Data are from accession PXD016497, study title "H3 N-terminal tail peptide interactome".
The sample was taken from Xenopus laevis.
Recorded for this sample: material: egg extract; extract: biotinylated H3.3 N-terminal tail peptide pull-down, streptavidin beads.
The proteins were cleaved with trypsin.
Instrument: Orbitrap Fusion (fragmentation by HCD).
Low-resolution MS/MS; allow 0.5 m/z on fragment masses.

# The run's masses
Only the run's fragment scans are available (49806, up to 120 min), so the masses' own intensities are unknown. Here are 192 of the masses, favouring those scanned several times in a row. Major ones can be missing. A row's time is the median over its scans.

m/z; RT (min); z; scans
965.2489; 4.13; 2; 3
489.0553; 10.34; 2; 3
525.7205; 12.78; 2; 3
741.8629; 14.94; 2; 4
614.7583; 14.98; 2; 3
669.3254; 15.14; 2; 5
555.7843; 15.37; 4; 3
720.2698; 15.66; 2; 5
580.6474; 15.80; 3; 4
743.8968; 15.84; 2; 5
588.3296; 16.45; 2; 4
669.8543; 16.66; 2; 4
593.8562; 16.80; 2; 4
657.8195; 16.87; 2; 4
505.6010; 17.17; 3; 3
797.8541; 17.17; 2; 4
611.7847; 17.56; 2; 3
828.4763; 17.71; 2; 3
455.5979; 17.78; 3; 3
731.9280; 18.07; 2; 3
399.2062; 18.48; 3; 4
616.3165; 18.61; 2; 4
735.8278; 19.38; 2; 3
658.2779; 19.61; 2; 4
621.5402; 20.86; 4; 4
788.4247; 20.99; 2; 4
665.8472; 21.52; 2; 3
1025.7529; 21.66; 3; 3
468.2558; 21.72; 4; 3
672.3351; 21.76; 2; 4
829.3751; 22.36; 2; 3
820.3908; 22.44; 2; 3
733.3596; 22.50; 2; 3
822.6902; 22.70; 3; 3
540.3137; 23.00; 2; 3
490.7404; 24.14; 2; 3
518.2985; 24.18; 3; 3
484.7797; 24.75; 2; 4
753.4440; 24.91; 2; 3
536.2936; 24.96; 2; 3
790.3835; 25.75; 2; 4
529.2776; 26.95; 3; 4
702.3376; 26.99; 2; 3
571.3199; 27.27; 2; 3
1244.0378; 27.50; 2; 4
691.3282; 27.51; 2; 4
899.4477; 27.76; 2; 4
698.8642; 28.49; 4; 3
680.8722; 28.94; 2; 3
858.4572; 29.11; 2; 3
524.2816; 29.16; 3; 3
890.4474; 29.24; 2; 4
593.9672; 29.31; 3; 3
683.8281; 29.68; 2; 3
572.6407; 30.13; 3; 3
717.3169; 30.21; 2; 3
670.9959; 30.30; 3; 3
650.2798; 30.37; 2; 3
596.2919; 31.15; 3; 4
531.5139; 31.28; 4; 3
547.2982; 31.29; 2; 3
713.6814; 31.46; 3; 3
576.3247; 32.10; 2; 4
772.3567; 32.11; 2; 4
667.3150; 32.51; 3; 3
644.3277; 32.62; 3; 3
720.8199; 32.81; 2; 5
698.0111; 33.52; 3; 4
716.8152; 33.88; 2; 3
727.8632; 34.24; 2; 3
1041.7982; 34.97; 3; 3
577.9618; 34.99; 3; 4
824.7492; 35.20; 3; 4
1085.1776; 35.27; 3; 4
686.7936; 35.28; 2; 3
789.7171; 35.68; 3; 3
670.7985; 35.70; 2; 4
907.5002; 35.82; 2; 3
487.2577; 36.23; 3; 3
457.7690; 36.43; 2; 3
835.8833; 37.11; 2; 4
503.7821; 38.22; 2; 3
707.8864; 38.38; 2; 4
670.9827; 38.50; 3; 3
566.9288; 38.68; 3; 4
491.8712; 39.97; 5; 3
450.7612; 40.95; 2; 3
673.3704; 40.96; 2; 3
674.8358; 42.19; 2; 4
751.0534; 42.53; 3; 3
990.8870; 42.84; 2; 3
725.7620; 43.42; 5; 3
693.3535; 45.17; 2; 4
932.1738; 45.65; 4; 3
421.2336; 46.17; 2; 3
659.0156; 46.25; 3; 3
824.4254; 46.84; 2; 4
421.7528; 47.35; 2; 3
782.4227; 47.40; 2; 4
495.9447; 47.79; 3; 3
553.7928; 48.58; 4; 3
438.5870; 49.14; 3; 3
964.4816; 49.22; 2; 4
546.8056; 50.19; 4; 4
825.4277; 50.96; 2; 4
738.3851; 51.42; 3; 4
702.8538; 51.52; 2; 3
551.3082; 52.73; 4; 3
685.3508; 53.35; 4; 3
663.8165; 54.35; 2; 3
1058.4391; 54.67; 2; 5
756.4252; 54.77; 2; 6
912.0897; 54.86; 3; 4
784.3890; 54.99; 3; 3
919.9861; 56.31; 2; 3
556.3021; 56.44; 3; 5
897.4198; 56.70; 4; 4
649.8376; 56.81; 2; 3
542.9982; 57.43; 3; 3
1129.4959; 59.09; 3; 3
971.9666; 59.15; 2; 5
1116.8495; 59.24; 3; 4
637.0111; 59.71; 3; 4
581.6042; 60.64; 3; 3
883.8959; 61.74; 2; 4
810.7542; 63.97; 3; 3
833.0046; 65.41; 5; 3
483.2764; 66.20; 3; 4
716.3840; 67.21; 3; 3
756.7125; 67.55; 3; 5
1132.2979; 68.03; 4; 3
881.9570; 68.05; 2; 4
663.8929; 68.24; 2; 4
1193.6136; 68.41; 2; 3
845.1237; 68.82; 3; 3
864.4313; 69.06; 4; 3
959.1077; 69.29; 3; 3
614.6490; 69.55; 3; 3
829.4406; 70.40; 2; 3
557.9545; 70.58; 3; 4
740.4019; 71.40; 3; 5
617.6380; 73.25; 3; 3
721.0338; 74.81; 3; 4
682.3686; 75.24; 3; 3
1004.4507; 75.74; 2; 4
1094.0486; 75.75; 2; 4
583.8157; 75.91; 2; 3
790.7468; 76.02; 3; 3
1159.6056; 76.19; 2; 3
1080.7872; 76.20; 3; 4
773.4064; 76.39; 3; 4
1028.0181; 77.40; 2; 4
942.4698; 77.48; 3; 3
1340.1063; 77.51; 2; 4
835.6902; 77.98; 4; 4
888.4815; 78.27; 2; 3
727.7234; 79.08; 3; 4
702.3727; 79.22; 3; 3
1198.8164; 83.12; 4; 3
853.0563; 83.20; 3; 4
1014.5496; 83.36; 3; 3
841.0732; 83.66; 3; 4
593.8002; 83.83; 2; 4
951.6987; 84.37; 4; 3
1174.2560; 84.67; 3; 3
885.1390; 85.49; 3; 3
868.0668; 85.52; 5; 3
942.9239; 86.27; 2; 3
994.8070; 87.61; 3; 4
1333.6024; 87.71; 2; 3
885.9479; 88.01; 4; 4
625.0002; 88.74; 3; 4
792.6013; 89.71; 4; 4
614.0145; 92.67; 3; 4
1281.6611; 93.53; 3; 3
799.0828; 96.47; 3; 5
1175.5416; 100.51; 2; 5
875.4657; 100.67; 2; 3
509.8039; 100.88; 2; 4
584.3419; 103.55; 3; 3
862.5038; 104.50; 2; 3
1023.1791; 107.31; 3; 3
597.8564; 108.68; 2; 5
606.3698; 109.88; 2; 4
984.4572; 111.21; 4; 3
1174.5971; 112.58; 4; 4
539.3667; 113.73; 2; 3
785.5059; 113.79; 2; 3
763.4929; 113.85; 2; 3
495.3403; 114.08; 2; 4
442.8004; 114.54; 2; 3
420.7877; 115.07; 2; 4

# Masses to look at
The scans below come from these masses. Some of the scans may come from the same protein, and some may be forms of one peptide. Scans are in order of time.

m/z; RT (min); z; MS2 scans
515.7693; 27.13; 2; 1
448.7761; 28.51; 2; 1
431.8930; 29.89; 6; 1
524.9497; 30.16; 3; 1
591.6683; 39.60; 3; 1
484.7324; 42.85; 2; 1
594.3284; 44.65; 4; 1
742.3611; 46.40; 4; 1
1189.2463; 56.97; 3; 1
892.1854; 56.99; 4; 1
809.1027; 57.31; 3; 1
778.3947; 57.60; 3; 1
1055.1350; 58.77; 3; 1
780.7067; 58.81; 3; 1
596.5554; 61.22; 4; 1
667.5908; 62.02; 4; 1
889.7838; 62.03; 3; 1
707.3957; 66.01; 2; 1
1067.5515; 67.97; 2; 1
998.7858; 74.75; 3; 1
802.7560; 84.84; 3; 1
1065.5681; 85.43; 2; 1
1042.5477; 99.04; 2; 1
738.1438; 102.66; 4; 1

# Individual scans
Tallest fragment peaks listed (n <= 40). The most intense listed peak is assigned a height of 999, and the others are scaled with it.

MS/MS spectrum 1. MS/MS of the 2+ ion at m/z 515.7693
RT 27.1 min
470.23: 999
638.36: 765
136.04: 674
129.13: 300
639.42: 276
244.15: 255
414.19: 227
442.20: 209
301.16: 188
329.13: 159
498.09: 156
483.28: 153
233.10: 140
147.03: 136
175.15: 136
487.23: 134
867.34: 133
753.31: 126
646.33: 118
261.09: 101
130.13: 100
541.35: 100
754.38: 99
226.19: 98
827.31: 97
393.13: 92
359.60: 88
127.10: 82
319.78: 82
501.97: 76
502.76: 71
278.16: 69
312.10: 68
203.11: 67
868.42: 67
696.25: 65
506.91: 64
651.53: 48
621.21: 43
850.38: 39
Assignment: YNDPVLGPR (confident)
From: Leucine--tRNA ligase, cytoplasmic (lars1.L, Q6AX83)
Fragment matches: 175.15 (y1), 329.13 (y3), 442.20 (y4), 541.35 (y5), 638.36 (y6), 319.78 (y6++), 753.31 (y7), 867.34 (y8), 278.16 (b2), 393.13 (b3), 312.10 (y3-NH3), 621.21 (y6-NH3), 850.38 (y8-NH3), 261.09 (b2-NH3), 506.91 (p-H2O++), 639.42 (y6 13C), 868.42 (y8 13C)

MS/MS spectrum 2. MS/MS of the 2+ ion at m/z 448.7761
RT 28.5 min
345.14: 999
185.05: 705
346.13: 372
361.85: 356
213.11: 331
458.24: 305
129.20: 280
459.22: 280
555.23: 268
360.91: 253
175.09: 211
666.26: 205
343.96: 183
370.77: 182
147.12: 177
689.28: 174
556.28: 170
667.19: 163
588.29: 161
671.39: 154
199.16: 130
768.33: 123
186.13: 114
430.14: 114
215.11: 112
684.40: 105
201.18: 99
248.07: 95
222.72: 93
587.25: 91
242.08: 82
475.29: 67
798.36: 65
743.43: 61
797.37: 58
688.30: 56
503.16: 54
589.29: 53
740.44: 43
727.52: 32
Assignment: VLEPLPTK (confident)
From: Leucine--tRNA ligase, cytoplasmic (lars1.L, Q6AX83)
Fragment matches: 147.12 (y1), 248.07 (y2), 345.14 (y3), 458.24 (y4), 555.23 (y5), 684.40 (y6), 797.37 (y7), 213.11 (b2), 185.05 (a2)

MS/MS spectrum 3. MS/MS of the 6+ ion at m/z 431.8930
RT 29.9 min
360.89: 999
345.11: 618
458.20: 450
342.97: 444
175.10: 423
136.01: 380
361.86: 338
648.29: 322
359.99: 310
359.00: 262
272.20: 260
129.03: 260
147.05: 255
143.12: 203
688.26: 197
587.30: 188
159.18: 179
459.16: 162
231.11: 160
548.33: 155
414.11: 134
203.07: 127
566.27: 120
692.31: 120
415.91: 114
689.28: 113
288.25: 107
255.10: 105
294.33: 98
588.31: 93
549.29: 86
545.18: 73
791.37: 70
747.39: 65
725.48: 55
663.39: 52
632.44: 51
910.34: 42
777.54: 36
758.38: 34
Assignment: unknown

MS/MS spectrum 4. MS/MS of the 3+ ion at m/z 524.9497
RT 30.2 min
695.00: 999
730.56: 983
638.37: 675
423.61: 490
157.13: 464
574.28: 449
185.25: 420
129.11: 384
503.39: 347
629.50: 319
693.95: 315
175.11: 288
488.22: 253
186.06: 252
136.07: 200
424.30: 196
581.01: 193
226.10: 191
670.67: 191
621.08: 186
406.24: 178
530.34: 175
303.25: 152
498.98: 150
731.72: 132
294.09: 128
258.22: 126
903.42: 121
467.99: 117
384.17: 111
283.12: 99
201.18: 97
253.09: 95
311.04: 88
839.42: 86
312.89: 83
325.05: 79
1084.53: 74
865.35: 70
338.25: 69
Assignment: IAIQEGDSRDSIIR (confident)
From: Leucine--tRNA ligase, cytoplasmic (lars1.L, Q6AX83)
Fragment matches: 175.11 (y1), 201.18 (y3++), 488.22 (y4), 423.61 (y7++), 283.12 (y7+++), 574.28 (y10++), 638.37 (y11++), 695.00 (y12++), 730.56 (y13++), 185.25 (b2), 384.17 (y3-NH3), 629.50 (y11-H2O++), 157.13 (a2 or y1-H2O)

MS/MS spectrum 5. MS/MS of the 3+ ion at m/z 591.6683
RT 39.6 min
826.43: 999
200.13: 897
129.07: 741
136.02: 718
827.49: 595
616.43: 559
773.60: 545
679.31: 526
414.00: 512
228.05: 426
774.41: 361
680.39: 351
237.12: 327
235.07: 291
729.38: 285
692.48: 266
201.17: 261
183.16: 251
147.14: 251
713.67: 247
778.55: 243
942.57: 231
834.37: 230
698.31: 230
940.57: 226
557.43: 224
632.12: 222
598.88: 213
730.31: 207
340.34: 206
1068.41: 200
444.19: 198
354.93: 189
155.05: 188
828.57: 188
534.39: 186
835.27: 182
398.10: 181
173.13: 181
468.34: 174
Assignment: NLYADKEIPLALREK (confident)
From: Eukaryotic translation initiation factor 3 subunit E-A (eif3e-a, Q05AY2) (or a close relative)
Fragment matches: 147.14 (y1), 616.43 (y5), 729.38 (y6), 826.43 (y7), 414.00 (y7++), 598.88 (y10++), 773.60 (y13++), 228.05 (b2), 834.37 (b7), 129.07 (y1-H2O), 444.19 (b4-H2O), 200.13 (a2), 136.02 (immonium Y), 827.49 (y7 13C)

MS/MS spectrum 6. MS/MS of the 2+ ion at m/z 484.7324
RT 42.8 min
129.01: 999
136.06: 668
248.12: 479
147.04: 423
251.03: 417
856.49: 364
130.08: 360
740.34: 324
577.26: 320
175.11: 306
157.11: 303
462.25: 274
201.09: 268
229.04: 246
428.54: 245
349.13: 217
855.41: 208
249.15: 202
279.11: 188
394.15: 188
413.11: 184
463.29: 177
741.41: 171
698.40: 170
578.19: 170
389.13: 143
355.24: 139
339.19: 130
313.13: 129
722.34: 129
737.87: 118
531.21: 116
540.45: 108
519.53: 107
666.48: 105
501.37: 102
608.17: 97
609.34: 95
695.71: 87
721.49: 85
Assignment: (ac)-ADYDLTTK (confident)
From: Eukaryotic translation initiation factor 3 subunit E-A (eif3e-a, Q05AY2)
Fragment matches: 147.04 (y1), 248.12 (y2), 349.13 (y3), 462.25 (y4), 577.26 (y5), 740.34 (y6), 855.41 (y7), 229.04 (b2), 129.01 (y1-H2O), 722.34 (y6-H2O), 201.09 (a2), 136.06 (immonium Y), 741.41 (y6 13C)

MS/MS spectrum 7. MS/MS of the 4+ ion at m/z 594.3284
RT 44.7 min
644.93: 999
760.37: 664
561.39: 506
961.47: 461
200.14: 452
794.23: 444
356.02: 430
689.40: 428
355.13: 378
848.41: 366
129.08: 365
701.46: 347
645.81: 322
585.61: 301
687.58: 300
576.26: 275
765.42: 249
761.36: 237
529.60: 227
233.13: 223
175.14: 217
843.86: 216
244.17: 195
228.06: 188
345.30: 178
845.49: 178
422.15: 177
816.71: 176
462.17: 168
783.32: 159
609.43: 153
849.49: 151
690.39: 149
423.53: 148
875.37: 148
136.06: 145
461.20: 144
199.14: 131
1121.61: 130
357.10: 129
Assignment: RLEAELAAHEPAIQGVLDTGRK (confident)
From: Spectrin alpha chain, non-erythrocytic 1 isoform X5 (sptan1.L, A0A8J1LHS5)
Fragment matches: 461.20 (y4), 576.26 (y5), 689.40 (y6), 345.30 (y6++), 845.49 (y8), 423.53 (y8++), 136.06 (b2++), 200.14 (b3++), 783.32 (b7), 609.43 (b11++), 644.93 (b12++), 701.46 (b13++), 794.23 (b15++), 843.86 (b16++), 129.08 (a1 or y1-H2O), 462.17 (y13+++ or b13-H2O+++), 765.42 (b14++ or b7-H2O), 690.39 (y6 13C)

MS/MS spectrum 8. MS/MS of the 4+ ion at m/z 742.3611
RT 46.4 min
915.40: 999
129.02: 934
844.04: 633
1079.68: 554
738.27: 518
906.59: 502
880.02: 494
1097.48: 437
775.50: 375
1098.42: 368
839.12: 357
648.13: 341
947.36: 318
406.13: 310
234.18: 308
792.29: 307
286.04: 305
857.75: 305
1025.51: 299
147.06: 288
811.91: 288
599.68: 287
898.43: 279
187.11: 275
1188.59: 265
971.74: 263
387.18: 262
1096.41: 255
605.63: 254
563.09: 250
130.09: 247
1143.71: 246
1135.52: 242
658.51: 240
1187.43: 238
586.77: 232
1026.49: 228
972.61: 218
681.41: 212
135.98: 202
Assignment: KFEEFQTDLAAHEERVNEVNQFASK (confident)
From: Spectrin alpha chain, non-erythrocytic 1 isoform X5 (sptan1.L, A0A8J1LHS5)
Fragment matches: 147.06 (y1), 234.18 (y2), 1135.52 (y10), 775.50 (y13++), 844.04 (y14++), 563.09 (y14+++), 586.77 (y15+++), 915.40 (y16++), 971.74 (y17++), 648.13 (y17+++), 1079.68 (y19++), 1143.71 (y20++), 811.91 (y21+++), 681.41 (b5), 1025.51 (b8), 129.02 (y1-H2O), 387.18 (b3-H2O), 605.63 (b10++ or b15-H2O+++), 738.27 (p-H2O++++), 1026.49 (b8 13C)

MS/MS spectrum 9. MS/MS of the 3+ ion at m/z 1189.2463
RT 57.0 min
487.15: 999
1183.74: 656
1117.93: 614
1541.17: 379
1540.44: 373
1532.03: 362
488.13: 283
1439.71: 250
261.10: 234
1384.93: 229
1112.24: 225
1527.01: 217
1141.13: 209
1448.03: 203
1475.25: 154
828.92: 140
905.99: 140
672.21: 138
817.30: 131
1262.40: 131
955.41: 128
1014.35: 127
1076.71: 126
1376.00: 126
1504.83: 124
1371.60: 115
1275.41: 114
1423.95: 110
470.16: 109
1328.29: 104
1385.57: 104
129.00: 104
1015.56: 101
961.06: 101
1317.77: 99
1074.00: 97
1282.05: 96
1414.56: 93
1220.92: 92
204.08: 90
Assignment: KSPDEDQNEDQELQVTSTVRPEEIPTIPENK (fairly confident)
From: peptidylprolyl isomerase (ppig.S, A0A1L8EP64)
Fragment matches: 261.10 (y2), 487.15 (y4), 905.99 (y16++), 955.41 (y17++), 1262.40 (y22++), 1448.03 (y25++), 1117.93 (y29+++), 672.21 (b6), 828.92 (b14++), 1328.29 (b23++), 1384.93 (b24++), 1540.44 (b27++), 129.00 (y1-H2O), 470.16 (y4-NH3), 1317.77 (y23-H2O++), 1014.35 (b18-NH3++ or b18-H2O++), 1376.00 (b24-H2O++ or b24-NH3++), 488.13 (y4 13C)

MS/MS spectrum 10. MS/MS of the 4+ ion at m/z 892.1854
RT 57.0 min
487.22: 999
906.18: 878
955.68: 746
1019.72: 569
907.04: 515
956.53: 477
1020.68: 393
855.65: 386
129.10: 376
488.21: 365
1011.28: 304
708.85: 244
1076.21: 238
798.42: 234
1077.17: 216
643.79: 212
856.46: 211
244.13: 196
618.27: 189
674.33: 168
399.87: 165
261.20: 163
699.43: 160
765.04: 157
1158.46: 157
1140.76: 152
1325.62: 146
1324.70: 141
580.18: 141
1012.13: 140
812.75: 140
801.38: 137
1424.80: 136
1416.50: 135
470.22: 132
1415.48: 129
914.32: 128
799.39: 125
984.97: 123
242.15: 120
Same neutral mass as scan 9, at another charge and at about the same time. Shared peaks include scan 9's y2, y4, y16++ and y17++.
Assignment: KSPDEDQNEDQELQVTSTVRPEEIPTIPENK (fairly confident)
From: peptidylprolyl isomerase (ppig.S, A0A1L8EP64)
Fragment matches: 261.20 (y2), 487.22 (y4), 798.42 (y7), 399.87 (y7++), 855.65 (y15++), 906.18 (y16++), 955.68 (y17++), 1019.72 (y18++), 1076.21 (y19++), 914.32 (b8), 1158.46 (b10), 580.18 (b10++), 643.79 (b11++), 1415.48 (b12), 765.04 (b13++), 129.10 (y1-H2O), 470.22 (y4-NH3), 244.13 (y2-NH3 or y4++), 1140.76 (y20++ or b30+++), 488.21 (y4 13C), 799.39 (y7 13C), 1416.50 (b12 13C)

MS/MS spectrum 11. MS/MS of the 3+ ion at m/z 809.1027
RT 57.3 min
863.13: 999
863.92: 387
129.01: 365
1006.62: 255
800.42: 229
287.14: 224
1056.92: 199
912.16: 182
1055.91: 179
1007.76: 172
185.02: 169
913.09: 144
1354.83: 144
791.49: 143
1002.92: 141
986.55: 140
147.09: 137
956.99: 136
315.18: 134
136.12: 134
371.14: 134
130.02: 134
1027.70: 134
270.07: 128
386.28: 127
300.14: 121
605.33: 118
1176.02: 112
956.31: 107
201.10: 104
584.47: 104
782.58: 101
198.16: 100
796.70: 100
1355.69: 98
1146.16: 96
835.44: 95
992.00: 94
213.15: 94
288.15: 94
Assignment: GTGVVTSVPSDAPDDIAALRDLKK (fairly confident)
From: Leucine--tRNA ligase, cytoplasmic (lars1.L, Q6AX83)
Fragment matches: 147.09 (y1), 1027.70 (y9), 1354.83 (y12), 863.13 (y16++), 956.31 (y18++), 1006.62 (y19++), 1055.91 (y20++), 315.18 (b4), 129.01 (y1-H2O), 198.16 (b3-H2O), 287.14 (a4), 386.28 (a5), 1355.69 (y12 13C)

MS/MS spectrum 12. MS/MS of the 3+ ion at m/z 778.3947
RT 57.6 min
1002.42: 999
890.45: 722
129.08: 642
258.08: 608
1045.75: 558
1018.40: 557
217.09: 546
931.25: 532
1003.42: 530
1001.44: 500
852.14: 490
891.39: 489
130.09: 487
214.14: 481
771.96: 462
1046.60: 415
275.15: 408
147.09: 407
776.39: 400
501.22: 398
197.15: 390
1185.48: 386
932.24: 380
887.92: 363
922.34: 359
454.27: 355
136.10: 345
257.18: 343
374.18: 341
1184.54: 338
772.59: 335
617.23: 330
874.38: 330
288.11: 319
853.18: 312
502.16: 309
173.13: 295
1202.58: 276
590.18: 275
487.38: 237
Assignment: TDASSKPSVEISIQNCGELVQK (confident)
From: peptidylprolyl isomerase (ppig.S, A0A1L8EP64)
Fragment matches: 147.09 (y1), 275.15 (y2), 374.18 (y3), 487.38 (y4), 776.39 (y7), 890.45 (y8), 1018.40 (y9), 217.09 (b2), 288.11 (b3), 590.18 (b6), 1002.42 (b10), 1202.58 (b12), 129.08 (y1-H2O), 257.18 (y2-H2O), 772.59 (p-H2O+++), 891.39 (y8 13C), 1003.42 (b10 13C)

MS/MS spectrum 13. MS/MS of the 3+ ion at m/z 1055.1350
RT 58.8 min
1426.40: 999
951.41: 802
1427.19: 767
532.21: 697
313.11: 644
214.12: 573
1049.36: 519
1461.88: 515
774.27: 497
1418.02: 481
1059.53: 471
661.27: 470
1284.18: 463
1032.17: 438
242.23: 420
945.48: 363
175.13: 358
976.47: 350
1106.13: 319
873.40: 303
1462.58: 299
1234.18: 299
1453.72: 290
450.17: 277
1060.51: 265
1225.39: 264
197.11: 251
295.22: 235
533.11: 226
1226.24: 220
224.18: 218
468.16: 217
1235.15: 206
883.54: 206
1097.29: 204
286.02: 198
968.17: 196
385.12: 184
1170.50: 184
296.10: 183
Assignment: no reliable match

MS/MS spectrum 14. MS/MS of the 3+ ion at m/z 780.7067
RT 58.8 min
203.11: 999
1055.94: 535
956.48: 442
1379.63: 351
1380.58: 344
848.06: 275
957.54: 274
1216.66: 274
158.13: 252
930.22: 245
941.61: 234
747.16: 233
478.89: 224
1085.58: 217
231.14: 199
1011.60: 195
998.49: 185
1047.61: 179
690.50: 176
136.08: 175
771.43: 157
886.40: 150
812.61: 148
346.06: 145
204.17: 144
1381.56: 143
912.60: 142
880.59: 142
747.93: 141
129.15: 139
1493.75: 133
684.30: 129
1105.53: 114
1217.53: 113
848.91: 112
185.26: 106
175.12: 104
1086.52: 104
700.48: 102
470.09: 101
Assignment: MVDNGEAMIYMEPEKQVISR (confident)
From: Leucine--tRNA ligase, cytoplasmic (lars1.L, Q6AX83)
Fragment matches: 175.12 (y1), 956.48 (y8), 478.89 (y8++), 1085.58 (y9), 1216.66 (y10), 1379.63 (y11), 690.50 (y11++), 747.16 (y12++), 812.61 (y13++), 848.06 (y14++), 912.60 (y15++), 1055.94 (y18++), 1105.53 (y19++), 231.14 (b2), 346.06 (b3), 158.13 (y1-NH3), 203.11 (a2), 136.08 (immonium Y), 957.54 (y8 13C), 1086.52 (y9 13C), 1217.53 (y10 13C), 1380.58 (y11 13C)

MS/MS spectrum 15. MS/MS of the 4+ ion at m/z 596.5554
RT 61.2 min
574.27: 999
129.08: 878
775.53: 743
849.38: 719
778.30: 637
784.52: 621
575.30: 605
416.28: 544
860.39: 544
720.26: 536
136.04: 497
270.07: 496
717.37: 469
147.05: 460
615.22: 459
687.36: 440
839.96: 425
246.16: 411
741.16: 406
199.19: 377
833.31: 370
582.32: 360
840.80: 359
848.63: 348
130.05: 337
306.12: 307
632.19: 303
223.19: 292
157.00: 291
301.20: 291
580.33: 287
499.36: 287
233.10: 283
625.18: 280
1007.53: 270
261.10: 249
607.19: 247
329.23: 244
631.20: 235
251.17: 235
Assignment: SGTFHTFNDRVFASEISAGIVK (confident)
From: Leucine--tRNA ligase, cytoplasmic (lars1.L, Q6AX83)
Fragment matches: 147.05 (y1), 246.16 (y2), 416.28 (y4), 574.27 (y6), 687.36 (y7), 631.20 (b6), 778.30 (b7), 1007.53 (b9), 582.32 (b10++), 632.19 (b11++), 741.16 (b13++), 784.52 (b14++), 849.38 (b15++), 129.08 (y1-H2O)

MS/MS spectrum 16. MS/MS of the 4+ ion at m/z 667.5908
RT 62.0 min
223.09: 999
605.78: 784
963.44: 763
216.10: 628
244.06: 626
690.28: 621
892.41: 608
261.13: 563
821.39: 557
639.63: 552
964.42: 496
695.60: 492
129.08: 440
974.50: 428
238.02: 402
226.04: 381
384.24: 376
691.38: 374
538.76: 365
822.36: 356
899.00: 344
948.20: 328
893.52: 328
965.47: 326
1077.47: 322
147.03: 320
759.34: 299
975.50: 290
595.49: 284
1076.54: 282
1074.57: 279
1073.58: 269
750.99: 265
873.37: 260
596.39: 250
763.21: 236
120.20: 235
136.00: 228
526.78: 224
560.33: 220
Assignment: NETASKEDQFQLSLLAAMGTTQRK (confident)
From: Coatomer subunit beta (copb1.L, Q6GNR5)
Fragment matches: 147.03 (y1), 690.28 (y6), 821.39 (y7), 892.41 (y8), 963.44 (y9), 1076.54 (y10), 538.76 (y10++), 595.49 (y11++), 695.60 (y13++), 759.34 (y14++), 244.06 (b2), 129.08 (y1-H2O), 226.04 (b2-H2O), 216.10 (a2 or y3++), 1074.57 (y19-NH3++ or y19-H2O++), 120.20 (immonium F), 822.36 (y7 13C), 893.52 (y8 13C), 964.42 (y9 13C)

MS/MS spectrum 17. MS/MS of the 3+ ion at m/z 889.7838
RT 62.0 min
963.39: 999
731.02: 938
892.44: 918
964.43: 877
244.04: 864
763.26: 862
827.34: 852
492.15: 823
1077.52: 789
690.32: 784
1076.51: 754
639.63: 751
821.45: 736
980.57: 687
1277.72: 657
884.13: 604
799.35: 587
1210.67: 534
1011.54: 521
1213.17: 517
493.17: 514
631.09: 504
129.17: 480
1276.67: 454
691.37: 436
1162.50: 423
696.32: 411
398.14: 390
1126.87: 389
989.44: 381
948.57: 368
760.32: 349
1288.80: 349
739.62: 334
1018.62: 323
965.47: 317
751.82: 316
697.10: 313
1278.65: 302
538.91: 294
Same neutral mass as scan 16, at another charge and at about the same time. Recurring here: scan 16's b2, y6, y7, y8, y9, y10 and y10++.
Assignment: NETASKEDQFQLSLLAAMGTTQRK (confident)
From: Coatomer subunit beta (copb1.L, Q6GNR5)
Fragment matches: 690.32 (y6), 821.45 (y7), 892.44 (y8), 963.39 (y9), 1076.51 (y10), 538.91 (y10++), 1276.67 (y12), 1126.87 (y20++), 1162.50 (y21++), 244.04 (b2), 760.32 (b7), 696.32 (b12++), 739.62 (b13++), 989.44 (b18++), 398.14 (b4-H2O), 884.13 (p-H2O+++), 691.37 (y6 13C)

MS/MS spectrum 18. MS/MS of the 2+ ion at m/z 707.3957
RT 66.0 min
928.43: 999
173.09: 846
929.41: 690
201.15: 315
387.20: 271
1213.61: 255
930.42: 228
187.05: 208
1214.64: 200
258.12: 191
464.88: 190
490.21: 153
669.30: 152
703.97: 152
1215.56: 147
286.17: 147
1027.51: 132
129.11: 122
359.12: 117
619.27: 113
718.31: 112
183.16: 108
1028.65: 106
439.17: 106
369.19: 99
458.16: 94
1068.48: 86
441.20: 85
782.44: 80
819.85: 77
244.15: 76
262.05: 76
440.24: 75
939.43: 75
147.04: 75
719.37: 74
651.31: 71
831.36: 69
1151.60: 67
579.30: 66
Assignment: SLGEVPIVETELK (confident)
From: Coatomer subunit beta (copb1.L, Q6GNR5)
Fragment matches: 147.04 (y1), 490.21 (y4), 619.27 (y5), 718.31 (y6), 831.36 (y7), 928.43 (y8), 464.88 (y8++), 1027.51 (y9), 579.30 (y10++), 1213.61 (y11), 201.15 (b2), 258.12 (b3), 387.20 (b4), 129.11 (y1-H2O), 183.16 (b2-H2O), 369.19 (b4-H2O), 173.09 (a2), 359.12 (a4), 458.16 (a5), 929.41 (y8 13C), 1028.65 (y9 13C), 1214.64 (y11 13C)

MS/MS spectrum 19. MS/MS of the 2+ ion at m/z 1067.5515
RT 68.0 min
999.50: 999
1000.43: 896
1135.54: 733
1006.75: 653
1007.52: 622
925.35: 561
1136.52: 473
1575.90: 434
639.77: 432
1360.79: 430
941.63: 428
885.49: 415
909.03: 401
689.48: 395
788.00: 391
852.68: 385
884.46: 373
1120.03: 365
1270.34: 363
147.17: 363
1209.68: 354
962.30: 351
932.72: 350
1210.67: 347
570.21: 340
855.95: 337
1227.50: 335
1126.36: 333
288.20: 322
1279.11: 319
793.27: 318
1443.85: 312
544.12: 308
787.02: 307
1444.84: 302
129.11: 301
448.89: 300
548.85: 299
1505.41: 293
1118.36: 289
Assignment: RNVTVQADDPISFMQLTAK (confident)
From: Coatomer subunit beta (copb1.L, Q6GNR5)
Fragment matches: 147.17 (y1), 925.35 (y8), 1135.54 (y10), 932.72 (y17++), 570.21 (b5), 884.46 (b8), 999.50 (b9), 548.85 (b10++), 1209.68 (b11), 1443.85 (b13), 788.00 (b14++), 1118.36 (y10-NH3), 129.11 (a1 or y1-H2O), 1136.52 (y10 13C), 1444.84 (b13 13C)

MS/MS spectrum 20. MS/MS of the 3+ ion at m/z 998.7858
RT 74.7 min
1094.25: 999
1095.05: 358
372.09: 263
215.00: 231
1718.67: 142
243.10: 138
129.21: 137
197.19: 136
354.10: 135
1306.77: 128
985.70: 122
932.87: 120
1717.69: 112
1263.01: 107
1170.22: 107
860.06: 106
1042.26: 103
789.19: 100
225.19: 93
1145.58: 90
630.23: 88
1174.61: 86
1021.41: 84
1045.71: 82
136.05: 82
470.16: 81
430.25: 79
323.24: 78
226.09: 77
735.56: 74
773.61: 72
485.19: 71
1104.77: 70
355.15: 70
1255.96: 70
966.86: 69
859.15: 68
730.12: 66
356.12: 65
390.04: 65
Assignment: EIELYGCPPQFPEEEEEEEEEKLAK (fairly confident)
From: Leucine--tRNA ligase, cytoplasmic (lars1.L, Q6AX83)
Fragment matches: 1104.77 (y9), 1717.69 (y14), 859.15 (y14++), 932.87 (y15++), 1045.71 (y17++), 1094.25 (y18++), 1145.58 (y19++), 1255.96 (y21++), 243.10 (b2), 372.09 (b3), 485.19 (b4), 225.19 (b2-H2O), 354.10 (b3-H2O), 630.23 (b5-H2O), 215.00 (a2), 136.05 (immonium Y), 1718.67 (y14 13C)

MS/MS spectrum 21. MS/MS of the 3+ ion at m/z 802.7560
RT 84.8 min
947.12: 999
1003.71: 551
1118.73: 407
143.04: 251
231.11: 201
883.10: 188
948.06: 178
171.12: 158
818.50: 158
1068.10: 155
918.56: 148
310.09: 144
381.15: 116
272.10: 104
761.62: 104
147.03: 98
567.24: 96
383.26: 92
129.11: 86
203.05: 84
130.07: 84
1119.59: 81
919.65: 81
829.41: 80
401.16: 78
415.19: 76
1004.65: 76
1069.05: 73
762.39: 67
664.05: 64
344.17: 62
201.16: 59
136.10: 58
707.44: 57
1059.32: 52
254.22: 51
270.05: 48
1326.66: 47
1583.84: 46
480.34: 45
Assignment: AVTELGAELSNEERNLLSVAYK (confident)
From: 14-3-3 protein beta/alpha-A (ywhab-a, Q5XHK2) (or a close relative)
Fragment matches: 147.03 (y1), 310.09 (y2), 381.15 (y3), 480.34 (y4), 567.24 (y5), 761.62 (y13++), 818.50 (y14++), 883.10 (y15++), 918.56 (y16++), 947.12 (y17++), 1003.71 (y18++), 1068.10 (y19++), 1118.73 (y20++), 171.12 (b2), 272.10 (b3), 401.16 (b4), 201.16 (b4++), 129.11 (y1-H2O), 254.22 (b3-H2O), 383.26 (b4-H2O), 1326.66 (b13-NH3), 143.04 (a2), 136.10 (immonium Y)

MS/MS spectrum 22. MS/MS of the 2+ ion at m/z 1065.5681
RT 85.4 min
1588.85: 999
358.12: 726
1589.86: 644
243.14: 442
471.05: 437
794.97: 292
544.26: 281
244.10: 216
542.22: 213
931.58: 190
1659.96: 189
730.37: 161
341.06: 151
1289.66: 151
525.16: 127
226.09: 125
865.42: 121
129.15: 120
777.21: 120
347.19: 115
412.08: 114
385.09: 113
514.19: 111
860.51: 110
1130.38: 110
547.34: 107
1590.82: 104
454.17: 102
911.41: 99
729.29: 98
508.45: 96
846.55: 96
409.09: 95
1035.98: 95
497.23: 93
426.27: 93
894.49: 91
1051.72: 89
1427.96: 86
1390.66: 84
Assignment: NQDLAPTTTEQASILSLVTK (confident)
From: Interleukin enhancer-binding factor 2 homolog isoform X1 (ilf2.S, A0A8J0TQU3)
Fragment matches: 347.19 (y3), 547.34 (y5), 860.51 (y8), 931.58 (y9), 1289.66 (y12), 1390.66 (y13), 1588.85 (y15), 794.97 (y15++), 1659.96 (y16), 243.14 (b2), 358.12 (b3), 471.05 (b4), 542.22 (b5), 129.15 (y1-H2O), 226.09 (b2-NH3), 341.06 (b3-NH3), 454.17 (b4-NH3), 525.16 (b5-NH3), 514.19 (a5), 1589.86 (y15 13C)

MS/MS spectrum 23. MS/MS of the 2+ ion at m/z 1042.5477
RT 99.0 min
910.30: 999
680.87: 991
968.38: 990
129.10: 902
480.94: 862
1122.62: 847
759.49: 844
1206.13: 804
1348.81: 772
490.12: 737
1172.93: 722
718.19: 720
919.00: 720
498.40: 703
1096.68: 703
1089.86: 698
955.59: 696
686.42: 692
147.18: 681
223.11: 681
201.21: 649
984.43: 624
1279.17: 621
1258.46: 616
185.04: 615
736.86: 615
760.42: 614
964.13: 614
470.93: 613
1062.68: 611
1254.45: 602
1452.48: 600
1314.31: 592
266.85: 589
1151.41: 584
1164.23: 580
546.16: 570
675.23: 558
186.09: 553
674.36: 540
Assignment: no confident match

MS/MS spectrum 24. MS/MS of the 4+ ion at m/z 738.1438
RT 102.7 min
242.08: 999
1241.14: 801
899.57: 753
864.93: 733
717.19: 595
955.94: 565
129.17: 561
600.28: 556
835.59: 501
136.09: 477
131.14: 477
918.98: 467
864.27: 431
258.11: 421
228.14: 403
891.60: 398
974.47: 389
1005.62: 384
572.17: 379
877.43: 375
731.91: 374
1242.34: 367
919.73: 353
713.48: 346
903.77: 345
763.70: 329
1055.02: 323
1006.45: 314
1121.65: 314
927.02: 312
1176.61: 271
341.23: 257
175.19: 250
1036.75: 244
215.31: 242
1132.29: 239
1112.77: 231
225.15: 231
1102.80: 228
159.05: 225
Assignment: IQVQEQDVVLQSIDRAIETIHNAAMK (confident)
From: NCK interacting protein with SH3 domain L homeolog isoform X1 (nckipsd.L, A0A8J1MV15)
Fragment matches: 175.19 (y3++), 835.59 (y15++), 899.57 (y16++), 955.94 (y17++), 1005.62 (y18++), 1055.02 (y19++), 1112.77 (y20++), 1176.61 (y21++), 1241.14 (y22++), 903.77 (y24+++), 242.08 (b2), 341.23 (b3), 891.60 (b24+++), 129.17 (y1-H2O), 225.15 (b2-NH3), 731.91 (b13-H2O++), 600.28 (y16+++ or y11++)

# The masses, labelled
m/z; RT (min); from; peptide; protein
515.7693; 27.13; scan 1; YNDPVLGPR; lars1.L
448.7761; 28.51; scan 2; VLEPLPTK; lars1.L
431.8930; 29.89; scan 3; unassigned; -
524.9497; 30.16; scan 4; IAIQEGDSRDSIIR; lars1.L
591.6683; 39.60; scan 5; NLYADKEIPLALREK; eif3e-a (or a close relative)
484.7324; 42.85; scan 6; (ac)-ADYDLTTK; eif3e-a
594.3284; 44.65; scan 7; RLEAELAAHEPAIQGVLDTGRK; sptan1.L
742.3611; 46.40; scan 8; KFEEFQTDLAAHEERVNEVNQFASK; sptan1.L
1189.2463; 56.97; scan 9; KSPDEDQNEDQELQVTSTVRPEEIPTIPENK; ppig.S
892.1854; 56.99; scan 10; KSPDEDQNEDQELQVTSTVRPEEIPTIPENK; ppig.S
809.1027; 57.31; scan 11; GTGVVTSVPSDAPDDIAALRDLKK; lars1.L
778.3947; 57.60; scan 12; TDASSKPSVEISIQNCGELVQK; ppig.S
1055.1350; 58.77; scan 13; unassigned; -
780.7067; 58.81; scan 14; MVDNGEAMIYMEPEKQVISR; lars1.L
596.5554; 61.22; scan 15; SGTFHTFNDRVFASEISAGIVK; lars1.L
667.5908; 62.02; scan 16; NETASKEDQFQLSLLAAMGTTQRK; copb1.L
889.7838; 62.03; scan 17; NETASKEDQFQLSLLAAMGTTQRK; copb1.L
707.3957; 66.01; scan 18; SLGEVPIVETELK; copb1.L
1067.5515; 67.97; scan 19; RNVTVQADDPISFMQLTAK; copb1.L
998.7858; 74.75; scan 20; EIELYGCPPQFPEEEEEEEEEKLAK; lars1.L
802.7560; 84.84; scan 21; AVTELGAELSNEERNLLSVAYK; ywhab-a (or a close relative)
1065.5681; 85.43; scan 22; NQDLAPTTTEQASILSLVTK; ilf2.S
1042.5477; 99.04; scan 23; unassigned; -
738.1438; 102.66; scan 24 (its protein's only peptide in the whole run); IQVQEQDVVLQSIDRAIETIHNAAMK; nckipsd.L (rests on one peptide)

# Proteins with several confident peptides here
- Scans 1, 2, 4, 11, 14, 15 and 20: 7 peptides of Leucine--tRNA ligase, cytoplasmic (lars1.L, Q6AX83). These scans cover residues 107-131, 273-280, 387-410, 500-519, 788-809, 1087-1100 and 1120-1128 of its 1178 residues.
- Scans 5 and 6: 2 peptides of Eukaryotic translation initiation factor 3 subunit E-A (eif3e-a, Q05AY2). These scans cover residues 2-9 and 60-74 of its 446 residues. 1 of the peptides could also come from a close relative.
- Scans 7 and 8: 2 peptides of Spectrin alpha chain, non-erythrocytic 1 isoform X5 (sptan1.L, A0A8J1LHS5). These scans cover residues 190-214 and 1812-1833 of its 2497 residues.
- Scans 9, 10 and 12: 2 peptides of peptidylprolyl isomerase (ppig.S, A0A1L8EP64). These scans cover residues 159-180 and 248-278 of its 734 residues.
- Scans 16, 17, 18 and 19: 3 peptides of Coatomer subunit beta (copb1.L, Q6GNR5). These scans cover residues 482-494 and 668-710 of its 960 residues.